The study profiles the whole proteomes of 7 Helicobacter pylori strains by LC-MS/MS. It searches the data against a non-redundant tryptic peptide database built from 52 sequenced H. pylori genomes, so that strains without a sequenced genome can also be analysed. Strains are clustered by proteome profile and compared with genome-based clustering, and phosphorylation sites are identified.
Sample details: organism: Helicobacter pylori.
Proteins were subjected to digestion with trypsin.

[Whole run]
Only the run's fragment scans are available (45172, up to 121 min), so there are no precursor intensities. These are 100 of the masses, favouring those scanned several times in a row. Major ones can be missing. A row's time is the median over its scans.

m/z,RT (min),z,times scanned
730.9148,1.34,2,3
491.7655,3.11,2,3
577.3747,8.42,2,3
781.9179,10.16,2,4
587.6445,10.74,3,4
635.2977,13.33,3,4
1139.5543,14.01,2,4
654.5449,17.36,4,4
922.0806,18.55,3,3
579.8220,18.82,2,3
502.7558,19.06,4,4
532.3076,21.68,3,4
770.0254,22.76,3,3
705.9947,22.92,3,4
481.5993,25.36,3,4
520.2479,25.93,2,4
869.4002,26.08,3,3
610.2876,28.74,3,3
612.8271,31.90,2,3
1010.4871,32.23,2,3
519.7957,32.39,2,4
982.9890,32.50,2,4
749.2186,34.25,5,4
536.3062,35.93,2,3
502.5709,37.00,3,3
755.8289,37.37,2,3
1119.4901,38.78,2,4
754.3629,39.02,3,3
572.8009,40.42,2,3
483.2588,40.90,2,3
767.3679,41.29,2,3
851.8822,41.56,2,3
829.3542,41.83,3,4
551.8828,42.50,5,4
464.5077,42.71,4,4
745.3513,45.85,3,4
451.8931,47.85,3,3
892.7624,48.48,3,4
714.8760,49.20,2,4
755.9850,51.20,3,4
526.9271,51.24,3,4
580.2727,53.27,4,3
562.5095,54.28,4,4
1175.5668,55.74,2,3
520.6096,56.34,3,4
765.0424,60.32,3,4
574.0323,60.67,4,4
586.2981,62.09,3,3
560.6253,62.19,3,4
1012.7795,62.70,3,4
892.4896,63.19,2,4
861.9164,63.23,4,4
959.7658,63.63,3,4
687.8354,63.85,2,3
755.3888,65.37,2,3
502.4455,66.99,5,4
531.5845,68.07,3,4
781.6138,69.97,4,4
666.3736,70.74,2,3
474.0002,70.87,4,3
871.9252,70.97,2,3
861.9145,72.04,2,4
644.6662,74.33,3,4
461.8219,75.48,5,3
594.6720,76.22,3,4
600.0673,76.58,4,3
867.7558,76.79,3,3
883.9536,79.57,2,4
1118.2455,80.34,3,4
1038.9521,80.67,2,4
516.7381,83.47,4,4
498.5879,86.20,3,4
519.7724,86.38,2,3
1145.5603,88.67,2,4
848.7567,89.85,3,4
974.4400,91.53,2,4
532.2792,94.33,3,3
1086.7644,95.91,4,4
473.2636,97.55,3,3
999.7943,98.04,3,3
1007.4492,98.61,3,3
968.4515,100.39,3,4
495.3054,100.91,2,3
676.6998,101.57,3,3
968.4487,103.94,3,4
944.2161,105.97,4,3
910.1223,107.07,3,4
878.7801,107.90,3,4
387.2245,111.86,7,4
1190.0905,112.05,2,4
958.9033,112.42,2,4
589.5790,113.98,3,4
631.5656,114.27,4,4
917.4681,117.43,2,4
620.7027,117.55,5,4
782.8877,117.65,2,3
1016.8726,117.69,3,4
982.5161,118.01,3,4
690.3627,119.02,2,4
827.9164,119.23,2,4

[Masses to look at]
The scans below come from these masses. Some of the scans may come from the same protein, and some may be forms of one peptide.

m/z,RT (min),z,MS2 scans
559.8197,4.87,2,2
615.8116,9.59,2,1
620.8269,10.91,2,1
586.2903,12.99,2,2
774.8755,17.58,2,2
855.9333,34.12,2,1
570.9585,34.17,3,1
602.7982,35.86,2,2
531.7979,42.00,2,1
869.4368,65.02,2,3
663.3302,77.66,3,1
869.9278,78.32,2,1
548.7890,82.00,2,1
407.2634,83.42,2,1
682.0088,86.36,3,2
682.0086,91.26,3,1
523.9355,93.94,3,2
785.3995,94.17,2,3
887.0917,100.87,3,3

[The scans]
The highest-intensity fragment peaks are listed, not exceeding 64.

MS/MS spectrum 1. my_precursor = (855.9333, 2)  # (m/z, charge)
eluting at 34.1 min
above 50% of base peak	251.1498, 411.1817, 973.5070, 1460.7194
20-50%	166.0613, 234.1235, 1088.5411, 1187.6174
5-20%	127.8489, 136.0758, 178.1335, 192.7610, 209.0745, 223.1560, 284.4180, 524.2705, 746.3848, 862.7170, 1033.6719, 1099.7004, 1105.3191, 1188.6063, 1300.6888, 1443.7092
Sequence: IHC(+57.02)LVDNLSLENQR
Certainty: 90%
From: Lipopolysaccharide glucosyltransferase RfaJ (rfaJ, A0A7K1NY89)
Annotation: 223.1560 a2; 251.1498 b2; 411.1817 b3; 524.2705 b4; 746.3848 y6; 973.5070 y8; 1088.5411 y9; 1187.6174 y10; 1300.6888 y11; 1443.7092 y12-NH3; 1460.7194 y12

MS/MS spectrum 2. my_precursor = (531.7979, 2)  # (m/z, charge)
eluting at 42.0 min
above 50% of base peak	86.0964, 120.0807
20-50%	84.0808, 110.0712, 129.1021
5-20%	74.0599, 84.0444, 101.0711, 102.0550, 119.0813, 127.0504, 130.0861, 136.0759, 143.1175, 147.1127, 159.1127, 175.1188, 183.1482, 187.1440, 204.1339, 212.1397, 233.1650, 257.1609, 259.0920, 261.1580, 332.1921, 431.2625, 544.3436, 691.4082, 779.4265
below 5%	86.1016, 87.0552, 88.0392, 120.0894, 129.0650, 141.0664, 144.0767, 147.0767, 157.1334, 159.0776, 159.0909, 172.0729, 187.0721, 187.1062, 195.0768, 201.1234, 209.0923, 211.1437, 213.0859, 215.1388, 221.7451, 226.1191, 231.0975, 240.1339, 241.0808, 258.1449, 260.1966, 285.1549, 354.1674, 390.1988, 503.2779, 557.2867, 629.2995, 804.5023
Sequence: EELFIVGQK
Certainty: 85%
Not ruled out: none of these (confidence 15%)
From: M23 family metallopeptidase (RGC53_03905, A0AAW8XGP6)
Annotation: 84.0444 immonium E-H2O; 84.0808 immonium K-NH3; 86.0964 immonium L/I; 101.0711 immonium Q; 102.0550 a1; 120.0807 immonium F; 129.1021 y1-H2O; 130.0861 y1-NH3; 147.1127 y1; 231.0975 a2; 233.1650 LF-CO internal; 241.0808 b2-H2O; 257.1609 y2-H2O; 258.1449 y2-NH3; 259.0920 b2; 261.1580 LF internal; 285.1549 VGQ internal; 332.1921 y3; 354.1674 b3-H2O; 390.1988 ELF internal; 431.2625 y4; 544.3436 y5; 691.4082 y6; 804.5023 y7

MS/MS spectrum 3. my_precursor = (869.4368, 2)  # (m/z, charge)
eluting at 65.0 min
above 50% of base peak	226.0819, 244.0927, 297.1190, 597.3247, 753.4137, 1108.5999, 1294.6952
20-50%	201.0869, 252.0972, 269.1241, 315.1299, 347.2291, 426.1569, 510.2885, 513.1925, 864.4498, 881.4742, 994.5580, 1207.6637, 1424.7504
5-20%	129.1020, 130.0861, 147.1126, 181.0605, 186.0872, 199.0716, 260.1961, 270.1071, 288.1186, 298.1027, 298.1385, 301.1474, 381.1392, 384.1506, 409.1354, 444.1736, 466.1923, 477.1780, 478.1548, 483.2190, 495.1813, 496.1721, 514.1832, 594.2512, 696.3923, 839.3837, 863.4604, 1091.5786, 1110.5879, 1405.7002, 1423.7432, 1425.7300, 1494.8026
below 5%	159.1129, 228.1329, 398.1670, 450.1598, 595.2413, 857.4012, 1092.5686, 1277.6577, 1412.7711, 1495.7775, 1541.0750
Sequence: ENAESVNLQGVSYSLK
Certainty: 99%
From: Hemolysin (F7218_05725, A0A1Q2RUL0)
Annotation: 129.1020 y1-H2O; 130.0861 y1-NH3; 147.1126 y1; 186.0872 NA internal; 201.0869 AE internal; 226.0819 b2-H2O; 228.1329 NL internal; 244.0927 b2; 260.1961 y2; 270.1071 AES-H2O internal; 288.1186 AES internal; 297.1190 b3-H2O; 298.1027 b3-NH3; 315.1299 b3; 347.2291 y3; 444.1736 b4; 510.2885 y4; 513.1925 b5-H2O; 514.1832 b5-NH3; 597.3247 y5; 696.3923 y6; 753.4137 y7; 839.3837 b8-H2O; 857.4012 b8; 863.4604 y8-H2O; 864.4498 y8-NH3; 881.4742 y8; 994.5580 y9; 1091.5786 y10-NH3; 1108.5999 y10; 1207.6637 y11; 1294.6952 y12; 1423.7432 y13; 1424.7504 y13 isotope

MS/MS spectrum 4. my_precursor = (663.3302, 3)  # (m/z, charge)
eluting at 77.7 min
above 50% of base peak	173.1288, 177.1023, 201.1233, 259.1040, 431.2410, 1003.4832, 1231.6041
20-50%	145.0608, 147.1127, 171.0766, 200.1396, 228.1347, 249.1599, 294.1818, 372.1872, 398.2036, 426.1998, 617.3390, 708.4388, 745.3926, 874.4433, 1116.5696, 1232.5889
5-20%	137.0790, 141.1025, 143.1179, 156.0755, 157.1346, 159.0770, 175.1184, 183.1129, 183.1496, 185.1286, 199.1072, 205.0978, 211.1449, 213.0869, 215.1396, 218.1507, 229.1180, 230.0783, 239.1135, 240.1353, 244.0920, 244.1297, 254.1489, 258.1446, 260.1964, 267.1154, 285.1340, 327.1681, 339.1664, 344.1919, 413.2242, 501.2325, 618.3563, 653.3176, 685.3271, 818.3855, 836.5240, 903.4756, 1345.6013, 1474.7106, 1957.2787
Sequence: SGNLASLNDLEEQSVHFK
Certainty: 99%
From: Hemolysin (F7218_05725, A0A1Q2RUL0) (or a close relative)
Annotation: 145.0608 b2; 147.1127 y1; 157.1346 LA-CO internal; 159.0770 AS internal; 173.1288 SL-CO internal; 183.1129 SL-H2O internal; 185.1286 LA internal; 200.1396 NL-CO internal; 201.1233 SL internal; 228.1347 NL internal; 229.1180 DL internal; 230.0783 ND internal; 259.1040 b3; 285.1340 HF internal; 294.1818 y2; 344.1919 a4; 372.1872 b4; 426.1998 b5-NH3; 431.2410 y3; 617.3390 y5; 745.3926 y6; 874.4433 y7; 1003.4832 y8; 1116.5696 y9; 1231.6041 y10

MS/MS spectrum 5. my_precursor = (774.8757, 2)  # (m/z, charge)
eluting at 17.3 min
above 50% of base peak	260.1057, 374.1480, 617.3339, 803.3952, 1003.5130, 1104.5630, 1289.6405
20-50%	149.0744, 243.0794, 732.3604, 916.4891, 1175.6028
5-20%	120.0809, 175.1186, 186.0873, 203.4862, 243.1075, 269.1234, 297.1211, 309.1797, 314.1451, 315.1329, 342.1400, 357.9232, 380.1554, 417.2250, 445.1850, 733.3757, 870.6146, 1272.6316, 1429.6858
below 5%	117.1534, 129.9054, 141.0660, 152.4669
Sequence: MQNATSLADSLNQR
Certainty: 99%
From: Hemolysin (F7218_05725, A0A1Q2RUL0)
Annotation: 175.1186 y1; 186.0873 NA internal; 243.0794 b2-NH3; 243.1075 QN internal; 260.1057 b2; 314.1451 QNA internal; 374.1480 b3; 445.1850 b4; 617.3339 y5; 732.3604 y6; 803.3952 y7; 916.4891 y8; 1003.5130 y9; 1104.5630 y10; 1175.6028 y11; 1289.6405 y12

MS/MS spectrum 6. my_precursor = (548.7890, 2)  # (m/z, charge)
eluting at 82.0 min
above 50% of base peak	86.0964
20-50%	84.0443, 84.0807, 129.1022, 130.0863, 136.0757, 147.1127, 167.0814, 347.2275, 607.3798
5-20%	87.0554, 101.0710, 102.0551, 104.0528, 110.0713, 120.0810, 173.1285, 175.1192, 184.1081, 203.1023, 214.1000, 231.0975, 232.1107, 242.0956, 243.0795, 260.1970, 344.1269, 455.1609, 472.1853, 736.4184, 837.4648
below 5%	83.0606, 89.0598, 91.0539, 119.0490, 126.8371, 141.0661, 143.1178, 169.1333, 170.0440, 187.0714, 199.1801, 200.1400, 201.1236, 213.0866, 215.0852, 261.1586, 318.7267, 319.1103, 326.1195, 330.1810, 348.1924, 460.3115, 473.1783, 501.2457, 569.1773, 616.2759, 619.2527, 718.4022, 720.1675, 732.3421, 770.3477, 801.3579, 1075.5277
Sequence: QMTEFLSLK
Certainty: 99%
From: Lipopolysaccharide glucosyltransferase RfaJ (rfaJ, A0A7K1NY89)
Annotation: 84.0443 immonium E-H2O; 84.0807 immonium K-NH3; 86.0964 immonium L/I; 101.0710 a1; 102.0551 immonium E; 104.0528 immonium M; 120.0810 immonium F; 129.1022 y1-H2O; 130.0863 y1-NH3; 147.1127 y1; 173.1285 LS-CO internal; 201.1236 LS internal; 203.1023 TE-CO internal; 213.0866 TE-H2O internal; 231.0975 TE internal; 232.1107 a2; 242.0956 b2-H2O; 243.0795 b2-NH3; 260.1970 y2; 261.1586 FL internal; 330.1810 FLS-H2O internal; 344.1269 b3-NH3; 347.2275 y3; 348.1924 FLS internal; 460.3115 y4; 472.1853 b4-H2O; 607.3798 y5; 619.2527 b5-H2O; 718.4022 y6-H2O; 732.3421 b6-H2O; 736.4184 y6; 837.4648 y7

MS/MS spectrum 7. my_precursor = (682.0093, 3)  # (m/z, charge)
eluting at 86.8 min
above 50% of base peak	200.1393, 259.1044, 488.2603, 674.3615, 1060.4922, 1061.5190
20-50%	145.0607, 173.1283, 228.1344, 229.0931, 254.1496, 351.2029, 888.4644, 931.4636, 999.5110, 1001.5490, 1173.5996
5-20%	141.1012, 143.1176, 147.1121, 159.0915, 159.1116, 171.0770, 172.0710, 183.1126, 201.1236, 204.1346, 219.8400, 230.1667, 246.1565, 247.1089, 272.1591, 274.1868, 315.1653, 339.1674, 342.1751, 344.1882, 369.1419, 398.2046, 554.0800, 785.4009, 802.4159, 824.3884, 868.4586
Sequence: SGNLASLNNLEEQSVHFK(+57.02)
Certainty: 45%
Not ruled out: SGNLASLNNLEEQSVH(+57.02)FK (confidence 20%); none of these (confidence 35%)
From: Hemolysin (F7218_05725, A0A1Q2RUL0), if the peptide is right
Annotation (best match): 145.0607 b2; 172.0710 GN internal; 173.1283 SL-CO internal; 183.1126 SL-H2O internal; 200.1393 NL-CO internal; 201.1236 SL internal; 204.1346 y1; 228.1344 NL internal; 229.0931 NN internal; 254.1496 LAS-H2O internal; 259.1044 b3; 272.1591 LAS internal; 315.1653 SLN internal; 342.1751 LNN internal; 351.2029 y2; 488.2603 y3; 674.3615 y5; 785.4009 y6-NH3; 802.4159 y6; 931.4636 y7; 1060.4922 y8; 1173.5996 y9

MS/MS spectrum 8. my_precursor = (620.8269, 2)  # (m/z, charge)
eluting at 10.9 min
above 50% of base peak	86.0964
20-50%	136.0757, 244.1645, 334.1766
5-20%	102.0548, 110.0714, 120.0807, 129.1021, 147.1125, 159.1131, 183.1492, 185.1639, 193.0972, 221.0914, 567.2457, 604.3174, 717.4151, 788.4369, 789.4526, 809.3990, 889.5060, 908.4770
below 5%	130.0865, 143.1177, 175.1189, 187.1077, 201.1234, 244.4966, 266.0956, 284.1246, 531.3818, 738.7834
Sequence: SVEHALNMLAR
Certainty: 99%
From: Nicotinamide-nucleotide amidohydrolase family protein (RGC53_04060, A0AAW8XF20)
Annotation: 86.0964 immonium L/I; 102.0548 immonium E; 110.0714 immonium H; 159.1131 a2; 175.1189 y1; 187.1077 b2; 604.3174 y5; 717.4151 y6; 788.4369 y7; 908.4770 y8-NH3

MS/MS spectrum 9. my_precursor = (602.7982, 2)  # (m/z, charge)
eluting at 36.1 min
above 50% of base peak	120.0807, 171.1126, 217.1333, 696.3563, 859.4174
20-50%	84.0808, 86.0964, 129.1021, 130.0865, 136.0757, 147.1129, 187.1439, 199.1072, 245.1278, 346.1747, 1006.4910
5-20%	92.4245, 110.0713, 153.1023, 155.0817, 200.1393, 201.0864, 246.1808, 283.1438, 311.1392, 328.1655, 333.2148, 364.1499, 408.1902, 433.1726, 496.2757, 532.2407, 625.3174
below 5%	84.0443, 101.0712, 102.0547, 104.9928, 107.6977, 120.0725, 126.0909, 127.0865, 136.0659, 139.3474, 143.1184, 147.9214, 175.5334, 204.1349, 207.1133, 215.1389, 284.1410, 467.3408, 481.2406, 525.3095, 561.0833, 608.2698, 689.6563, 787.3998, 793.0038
Sequence: TPFYAEYSVK
Certainty: 99%
From: Lipopolysaccharide glucosyltransferase RfaJ (rfaJ, A0A7K1NY89)
Annotation: 84.0443 immonium E-H2O; 84.0808 immonium K-NH3; 102.0547 immonium E; 120.0807 immonium F; 129.1021 y1-H2O; 130.0865 y1-NH3; 136.0757 immonium Y; 147.1129 y1; 171.1126 a2; 199.1072 b2; 201.0864 AE internal; 217.1333 PF-CO internal; 245.1278 PF internal; 246.1808 y2; 283.1438 FY-CO internal; 311.1392 FY internal; 328.1655 b3-H2O; 333.2148 y3; 346.1747 b3; 364.1499 YAE internal; 408.1902 PFY internal; 496.2757 y4; 608.2698 PFYAE internal; 625.3174 y5; 696.3563 y6; 859.4174 y7; 1006.4910 y8

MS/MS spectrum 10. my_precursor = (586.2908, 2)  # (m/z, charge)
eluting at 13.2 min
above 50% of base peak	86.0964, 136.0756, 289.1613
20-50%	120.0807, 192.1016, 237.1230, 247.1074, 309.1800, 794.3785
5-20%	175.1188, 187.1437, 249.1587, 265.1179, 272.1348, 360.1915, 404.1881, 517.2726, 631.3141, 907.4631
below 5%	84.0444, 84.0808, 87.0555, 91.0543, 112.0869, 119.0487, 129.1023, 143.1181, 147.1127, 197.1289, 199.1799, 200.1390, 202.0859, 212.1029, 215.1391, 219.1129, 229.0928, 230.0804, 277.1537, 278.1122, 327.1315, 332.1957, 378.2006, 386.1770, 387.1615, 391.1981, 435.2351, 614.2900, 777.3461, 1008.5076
Sequence: YTIYNIN(+0.98)NR
Certainty: 99%
From: Hemolysin (F7218_05725, A0A1Q2RUL0)
Annotation: 86.0964 immonium L/I; 87.0555 immonium N; 112.0869 immonium R-NH3; 136.0756 immonium Y; 175.1188 y1; 187.1437 TI-CO internal; 197.1289 TI-H2O internal; 215.1391 TI internal; 237.1230 a2; 247.1074 b2-H2O; 249.1587 IY-CO internal; 265.1179 b2; 272.1348 y2-NH3; 277.1537 IY internal; 278.1122 YN internal; 289.1613 y2; 360.1915 b3-H2O; 378.2006 b3; 386.1770 y3-H2O; 387.1615 y3-NH3; 391.1981 IYN internal; 404.1881 y3; 517.2726 y4; 614.2900 y5-NH3; 631.3141 y5; 777.3461 y6-NH3; 794.3785 y6; 907.4631 y7; 1008.5076 y8

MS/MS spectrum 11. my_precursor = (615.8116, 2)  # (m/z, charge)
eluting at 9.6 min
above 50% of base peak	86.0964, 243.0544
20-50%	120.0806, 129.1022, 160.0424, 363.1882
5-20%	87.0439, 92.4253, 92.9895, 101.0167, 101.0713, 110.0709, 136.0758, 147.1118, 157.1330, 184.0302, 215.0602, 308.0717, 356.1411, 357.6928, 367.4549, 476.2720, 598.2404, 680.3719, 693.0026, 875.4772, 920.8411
Sequence: unidentified

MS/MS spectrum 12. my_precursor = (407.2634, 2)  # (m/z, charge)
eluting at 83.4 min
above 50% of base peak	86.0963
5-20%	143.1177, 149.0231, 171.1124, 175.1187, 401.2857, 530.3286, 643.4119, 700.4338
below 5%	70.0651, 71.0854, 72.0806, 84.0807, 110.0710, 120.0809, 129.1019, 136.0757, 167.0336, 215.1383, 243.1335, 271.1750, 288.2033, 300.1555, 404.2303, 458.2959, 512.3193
Sequence: LGLELLR
Certainty: 99%
From: Cell division protein FtsX (BB468_01030, A0AB36S422)
Annotation: 86.0963 immonium L/I; 143.1177 a2; 171.1124 b2; 175.1187 y1; 215.1383 LE-CO internal; 243.1335 LE internal; 271.1750 y2-NH3; 288.2033 y2; 300.1555 GLE internal; 401.2857 y3; 512.3193 y4-H2O; 530.3286 y4; 643.4119 y5; 700.4338 y6

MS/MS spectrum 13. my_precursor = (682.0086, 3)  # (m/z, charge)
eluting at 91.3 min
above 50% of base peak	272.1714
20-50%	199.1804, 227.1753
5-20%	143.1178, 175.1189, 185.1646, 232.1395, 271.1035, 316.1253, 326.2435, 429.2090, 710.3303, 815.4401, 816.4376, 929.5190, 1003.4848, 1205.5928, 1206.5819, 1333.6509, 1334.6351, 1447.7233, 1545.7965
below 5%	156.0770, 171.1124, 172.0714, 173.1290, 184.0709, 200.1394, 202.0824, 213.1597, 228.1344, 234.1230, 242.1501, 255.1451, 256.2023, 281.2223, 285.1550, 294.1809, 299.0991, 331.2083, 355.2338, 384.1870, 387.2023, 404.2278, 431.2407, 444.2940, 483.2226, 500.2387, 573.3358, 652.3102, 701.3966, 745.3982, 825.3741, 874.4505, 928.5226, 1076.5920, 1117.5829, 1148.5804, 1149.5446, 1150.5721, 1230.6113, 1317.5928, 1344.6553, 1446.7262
Sequence: (+57.02)-SGNLASLNNLEEQSVHFK
Certainty: 40%
Not ruled out: none of these (confidence 60%)
From: Hemolysin (F7218_05725, A0A1Q2RUL0), if the peptide is right
Annotation: 184.0709 b2-H2O; 202.0824 b2; 294.1809 y2; 299.0991 b3-NH3; 316.1253 b3; 429.2090 b4; 431.2407 y3; 483.2226 b5-NH3; 745.3982 y6; 874.4505 y7; 1003.4848 y8; 1230.6113 y10; 1344.6553 y11

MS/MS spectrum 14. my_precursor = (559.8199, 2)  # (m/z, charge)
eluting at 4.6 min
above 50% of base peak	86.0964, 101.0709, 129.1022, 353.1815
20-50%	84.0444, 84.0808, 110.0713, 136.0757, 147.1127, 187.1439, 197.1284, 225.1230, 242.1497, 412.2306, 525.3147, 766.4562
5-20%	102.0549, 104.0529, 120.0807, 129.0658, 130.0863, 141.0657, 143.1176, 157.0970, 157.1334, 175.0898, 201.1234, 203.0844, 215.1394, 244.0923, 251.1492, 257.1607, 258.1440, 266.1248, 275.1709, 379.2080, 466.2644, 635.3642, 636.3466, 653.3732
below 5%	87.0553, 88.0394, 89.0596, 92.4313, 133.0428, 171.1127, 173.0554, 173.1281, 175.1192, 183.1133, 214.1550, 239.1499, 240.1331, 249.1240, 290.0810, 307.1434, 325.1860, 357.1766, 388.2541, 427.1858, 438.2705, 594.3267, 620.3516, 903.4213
Sequence: (-17.03)-QLQLQIHQK
Certainty: 99%
From: Hemolysin (F7218_05725, A0A1Q2RUL0)
Annotation: 84.0444 a1; 84.0808 immonium K-NH3; 86.0964 immonium L/I; 101.0709 immonium Q; 110.0713 immonium H; 129.1022 y1-H2O; 130.0863 y1-NH3; 147.1127 y1; 197.1284 a2; 214.1550 LQ-CO internal; 225.1230 b2; 242.1497 LQ internal; 251.1492 IH internal; 257.1607 y2-H2O; 258.1440 y2-NH3; 266.1248 HQ internal; 275.1709 y2; 325.1860 a3; 353.1815 b3; 379.2080 QIH internal; 412.2306 y3; 438.2705 a4; 466.2644 b4; 525.3147 y4; 594.3267 b5; 636.3466 y5-NH3; 653.3732 y5; 766.4562 y6

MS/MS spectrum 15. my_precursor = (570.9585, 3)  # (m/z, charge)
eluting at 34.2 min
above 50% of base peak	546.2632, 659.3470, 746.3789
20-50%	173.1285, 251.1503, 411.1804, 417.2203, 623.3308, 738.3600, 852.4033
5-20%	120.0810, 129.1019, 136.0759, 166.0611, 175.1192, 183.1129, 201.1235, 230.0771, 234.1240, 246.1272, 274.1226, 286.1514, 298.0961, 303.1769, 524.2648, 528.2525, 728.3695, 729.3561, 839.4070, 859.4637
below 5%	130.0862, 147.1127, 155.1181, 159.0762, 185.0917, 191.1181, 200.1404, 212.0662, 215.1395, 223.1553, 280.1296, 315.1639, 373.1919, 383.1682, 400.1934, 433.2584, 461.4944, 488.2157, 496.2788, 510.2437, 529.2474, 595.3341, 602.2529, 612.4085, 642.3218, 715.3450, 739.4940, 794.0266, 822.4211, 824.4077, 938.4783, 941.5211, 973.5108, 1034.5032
Same neutral mass as scan 1, in a different charge state and at about the same time. Recurring here: scan 1's b2, b3, b4, y6 and y8.
Sequence: IHC(+57.02)LVDNLSLENQR
Certainty: 99%
From: Lipopolysaccharide glucosyltransferase RfaJ (rfaJ, A0A7K1NY89)
Annotation: 173.1285 LS-CO internal; 175.1192 y1; 183.1129 LS-H2O internal; 201.1235 LS internal; 223.1553 a2; 230.0771 DN internal; 246.1272 C(+57.02)L-CO internal; 251.1503 b2; 274.1226 C(+57.02)L internal; 286.1514 y2-NH3; 298.0961 HC(+57.02) internal; 303.1769 y2; 315.1639 NLS internal; 373.1919 C(+57.02)LV internal; 400.1934 y3-NH3; 411.1804 b3; 417.2203 y3; 488.2157 C(+57.02)LVD internal; 524.2648 b4; 528.2525 y4-H2O; 546.2632 y4; 595.3341 a5; 623.3308 b5; 642.3218 y5-NH3; 659.3470 y5; 728.3695 y6-H2O; 729.3561 y6-NH3; 738.3600 b6; 746.3789 y6; 824.4077 a7; 852.4033 b7; 859.4637 y7; 973.5108 y8; 1034.5032 b9-H2O

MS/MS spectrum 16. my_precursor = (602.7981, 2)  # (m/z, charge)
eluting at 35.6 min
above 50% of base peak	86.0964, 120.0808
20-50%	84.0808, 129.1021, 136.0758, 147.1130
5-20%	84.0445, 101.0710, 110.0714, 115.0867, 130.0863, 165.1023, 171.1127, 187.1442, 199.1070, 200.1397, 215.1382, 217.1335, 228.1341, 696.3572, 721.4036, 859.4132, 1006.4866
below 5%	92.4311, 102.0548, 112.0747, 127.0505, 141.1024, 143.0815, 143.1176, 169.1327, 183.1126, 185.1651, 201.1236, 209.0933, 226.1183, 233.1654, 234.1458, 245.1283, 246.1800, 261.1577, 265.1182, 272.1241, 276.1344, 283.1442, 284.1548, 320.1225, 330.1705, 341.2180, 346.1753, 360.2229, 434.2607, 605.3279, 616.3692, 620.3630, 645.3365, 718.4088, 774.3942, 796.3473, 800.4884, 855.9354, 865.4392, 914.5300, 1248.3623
The same precursor as scan 9. Recurring here: scan 9's b2, b3, y1, y2, y6, y7 and y8.
Sequence: TPFYAEYSVK
Certainty: 99%
From: Lipopolysaccharide glucosyltransferase RfaJ (rfaJ, A0A7K1NY89)
Annotation: 84.0445 immonium E-H2O; 84.0808 immonium K-NH3; 102.0548 immonium E; 120.0808 immonium F; 129.1021 y1-H2O; 130.0863 y1-NH3; 136.0758 immonium Y; 147.1130 y1; 171.1127 a2; 199.1070 b2; 246.1800 y2; 346.1753 b3; 696.3572 y6; 859.4132 y7; 1006.4866 y8

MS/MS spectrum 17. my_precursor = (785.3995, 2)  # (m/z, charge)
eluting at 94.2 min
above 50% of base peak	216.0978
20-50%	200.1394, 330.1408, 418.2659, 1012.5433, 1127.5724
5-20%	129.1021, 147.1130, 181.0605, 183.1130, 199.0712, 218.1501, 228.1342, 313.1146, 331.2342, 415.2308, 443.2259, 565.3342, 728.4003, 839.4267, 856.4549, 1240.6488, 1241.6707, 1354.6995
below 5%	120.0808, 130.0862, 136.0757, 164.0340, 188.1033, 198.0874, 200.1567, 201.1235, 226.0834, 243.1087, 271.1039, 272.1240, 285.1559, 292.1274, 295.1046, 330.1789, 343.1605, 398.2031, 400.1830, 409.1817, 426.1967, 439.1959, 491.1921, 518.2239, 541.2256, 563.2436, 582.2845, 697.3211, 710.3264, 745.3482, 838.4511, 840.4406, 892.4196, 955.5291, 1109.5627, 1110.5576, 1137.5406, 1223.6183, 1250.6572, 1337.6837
Sequence: SQNIDGVQYFSLAK
Certainty: 99%
From: Hemolysin (F7218_05725, A0A1Q2RUL0)
Annotation: 120.0808 immonium F; 129.1021 y1-H2O; 130.0862 y1-NH3; 136.0757 immonium Y; 147.1130 y1; 188.1033 a2; 198.0874 b2-H2O; 199.0712 b2-NH3; 200.1394 y2-H2O; 201.1235 y2-NH3; 216.0978 b2; 218.1501 y2; 228.1342 NI internal; 243.1087 QN internal; 272.1240 DGV internal; 285.1559 GVQ internal; 292.1274 QY internal; 313.1146 b3-NH3; 330.1408 b3; 331.2342 y3; 343.1605 NID internal; 400.1830 NIDG internal; 415.2308 a4; 418.2659 y4; 426.1967 b4-NH3; 439.1959 QYF internal; 443.2259 b4; 541.2256 b5-NH3; 565.3342 y5; 697.3211 b7-NH3; 728.4003 y6; 838.4511 y7-H2O; 839.4267 y7-NH3; 856.4549 y7; 955.5291 y8; 1012.5433 y9; 1109.5627 y10-H2O; 1110.5576 y10-H2O isotope; 1127.5724 y10; 1240.6488 y11; 1337.6837 y12-NH3; 1354.6995 y12

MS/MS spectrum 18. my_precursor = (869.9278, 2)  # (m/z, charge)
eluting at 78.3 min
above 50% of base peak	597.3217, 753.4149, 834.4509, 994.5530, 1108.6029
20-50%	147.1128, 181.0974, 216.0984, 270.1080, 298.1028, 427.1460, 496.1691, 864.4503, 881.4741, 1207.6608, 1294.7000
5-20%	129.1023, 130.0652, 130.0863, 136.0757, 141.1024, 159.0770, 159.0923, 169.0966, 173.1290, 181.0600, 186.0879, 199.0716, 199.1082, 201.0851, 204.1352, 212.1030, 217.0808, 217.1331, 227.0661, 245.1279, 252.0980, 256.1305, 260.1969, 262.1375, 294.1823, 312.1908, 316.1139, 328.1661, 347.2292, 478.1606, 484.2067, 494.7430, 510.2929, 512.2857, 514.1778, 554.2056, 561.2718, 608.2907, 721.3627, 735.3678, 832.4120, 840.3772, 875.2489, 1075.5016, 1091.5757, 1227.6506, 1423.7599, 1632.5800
Sequence: ENAESVDLQGVSYSLK
Certainty: 99%
From: Hemolysin (F7218_05725, A0A1Q2RUL0) (or a close relative)
Annotation: 129.1023 y1-H2O; 130.0863 y1-NH3; 136.0757 immonium Y; 147.1128 y1; 186.0879 NA internal; 199.0716 ES-H2O internal; 201.0851 AE internal; 216.0984 a2; 217.0808 ES internal; 227.0661 b2-NH3; 260.1969 y2; 298.1028 b3-NH3; 347.2292 y3; 427.1460 b4-NH3; 510.2929 y4; 514.1778 b5-NH3; 597.3217 y5; 753.4149 y7; 840.3772 b8-H2O; 864.4503 y8-NH3; 881.4741 y8; 994.5530 y9; 1091.5757 y10-H2O

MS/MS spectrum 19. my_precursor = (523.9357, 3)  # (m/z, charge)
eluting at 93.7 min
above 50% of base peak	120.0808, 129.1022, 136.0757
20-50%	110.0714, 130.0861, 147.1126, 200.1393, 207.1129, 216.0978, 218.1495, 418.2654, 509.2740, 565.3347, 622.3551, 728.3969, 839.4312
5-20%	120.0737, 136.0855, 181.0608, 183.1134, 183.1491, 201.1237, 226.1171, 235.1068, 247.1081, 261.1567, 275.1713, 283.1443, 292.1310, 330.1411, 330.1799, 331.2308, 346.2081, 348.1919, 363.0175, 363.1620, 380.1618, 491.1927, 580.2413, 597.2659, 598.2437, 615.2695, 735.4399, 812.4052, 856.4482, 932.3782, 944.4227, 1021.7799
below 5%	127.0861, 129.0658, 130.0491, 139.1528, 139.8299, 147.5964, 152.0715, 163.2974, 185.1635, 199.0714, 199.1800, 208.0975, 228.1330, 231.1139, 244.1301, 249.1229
The same neutral mass as scan 17, at another charge. Shared peaks include scan 17's b3, y1, y2, y3, y4, y5, y6 and y7.
Sequence: SQNIDGVQYFSLAK
Certainty: 99%
From: Hemolysin (F7218_05725, A0A1Q2RUL0)
Annotation: 120.0808 immonium F; 129.1022 y1-H2O; 130.0861 y1-NH3; 136.0757 immonium Y; 147.1126 y1; 199.0714 b2-NH3; 200.1393 y2-H2O; 201.1237 y2-NH3; 207.1129 FS-CO internal; 216.0978 b2; 218.1495 y2; 228.1330 NI internal; 235.1068 FS internal; 292.1310 QY internal; 330.1411 b3; 330.1799 FSL-H2O internal; 331.2308 y3; 348.1919 FSL internal; 418.2654 y4; 565.3347 y5; 597.2659 b6-H2O; 598.2437 b6-NH3; 615.2695 b6; 728.3969 y6; 839.4312 y7-NH3; 856.4482 y7

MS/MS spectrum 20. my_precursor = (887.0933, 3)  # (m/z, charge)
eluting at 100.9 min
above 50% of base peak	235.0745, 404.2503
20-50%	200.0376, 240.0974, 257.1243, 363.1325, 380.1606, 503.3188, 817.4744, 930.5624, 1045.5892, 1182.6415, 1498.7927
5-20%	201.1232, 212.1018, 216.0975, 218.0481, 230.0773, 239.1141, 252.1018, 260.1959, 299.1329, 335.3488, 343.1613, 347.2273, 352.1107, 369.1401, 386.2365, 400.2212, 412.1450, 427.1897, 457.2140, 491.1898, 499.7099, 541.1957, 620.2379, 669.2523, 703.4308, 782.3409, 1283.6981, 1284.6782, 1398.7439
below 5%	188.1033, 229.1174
Sequence: SM(+15.99)QQEANDIQTNTHDINSIVGSIK
Certainty: 99%
From: Hemolysin (F7218_05725, A0A1Q2RUL0)
Annotation: 188.1033 TN-CO internal; 201.1232 SI internal; 216.0975 TN internal; 229.1174 DI internal; 230.0773 ND internal; 235.0745 b2; 239.1141 TH internal; 257.1243 QQ internal; 260.1959 y2; 299.1329 b3-CH4SO; 343.1613 NDI internal; 347.2273 y3; 363.1325 b3; 386.2365 y4-H2O; 404.2503 y4; 427.1897 b4-CH4SO; 491.1898 b4; 503.3188 y5; 620.2379 b5; 703.4308 y7; 817.4744 y8; 930.5624 y9; 1045.5892 y10; 1182.6415 y11; 1283.6981 y12; 1498.7927 y14

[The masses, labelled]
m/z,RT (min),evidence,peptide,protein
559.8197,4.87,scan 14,(-17.03)-QLQLQIHQK,Hemolysin (A0A1Q2RUL0)
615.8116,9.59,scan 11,not assigned,-
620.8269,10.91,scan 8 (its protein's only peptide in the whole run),SVEHALNMLAR,Nicotinamide-nucleotide amidohydrolase family protein (A0AAW8XF20) (rests on one peptide)
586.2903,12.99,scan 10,YTIYNIN(+0.98)NR,Hemolysin (A0A1Q2RUL0)
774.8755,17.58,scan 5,MQNATSLADSLNQR,Hemolysin (A0A1Q2RUL0)
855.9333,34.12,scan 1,IHC(+57.02)LVDNLSLENQR,rfaJ
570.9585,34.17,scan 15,IHC(+57.02)LVDNLSLENQR,rfaJ
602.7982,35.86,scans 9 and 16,TPFYAEYSVK,rfaJ
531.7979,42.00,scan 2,EELFIVGQK,M23 family metallopeptidase (A0AAW8XGP6)
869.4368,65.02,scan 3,ENAESVNLQGVSYSLK,Hemolysin (A0A1Q2RUL0)
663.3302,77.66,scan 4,SGNLASLNDLEEQSVHFK,Hemolysin (A0A1Q2RUL0) (or a close relative)
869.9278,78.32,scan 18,ENAESVDLQGVSYSLK,Hemolysin (A0A1Q2RUL0) (or a close relative)
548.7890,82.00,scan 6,QMTEFLSLK,rfaJ
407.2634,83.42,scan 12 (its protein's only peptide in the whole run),LGLELLR,Cell division protein FtsX (A0AB36S422) (rests on one peptide)
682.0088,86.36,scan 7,SGNLASLNNLEEQSVHFK(+57.02) (only a guess),"Hemolysin (A0A1Q2RUL0), if the peptide is right"
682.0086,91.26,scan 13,(+57.02)-SGNLASLNNLEEQSVHFK (only a guess),"Hemolysin (A0A1Q2RUL0), if the peptide is right"
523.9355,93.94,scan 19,SQNIDGVQYFSLAK,Hemolysin (A0A1Q2RUL0)
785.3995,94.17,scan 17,SQNIDGVQYFSLAK,Hemolysin (A0A1Q2RUL0)
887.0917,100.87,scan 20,SM(+15.99)QQEANDIQTNTHDINSIVGSIK,Hemolysin (A0A1Q2RUL0)

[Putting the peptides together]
- Scans 1, 6, 9, 15 and 16: 3 peptides of Lipopolysaccharide glucosyltransferase RfaJ (rfaJ, A0A7K1NY89). These scans cover residues 48-61, 311-320 and 324-332 of its 372 residues.
- Scans 3, 4, 5, 10, 14, 17, 18, 19 and 20: 8 peptides of Hemolysin (F7218_05725, A0A1Q2RUL0). These scans cover residues 6-14, 52-99, 173-186, 252-275 and 297-305 of its 433 residues. 2 of the peptides could also come from a close relative. Scans 7 and 13 may belong here too.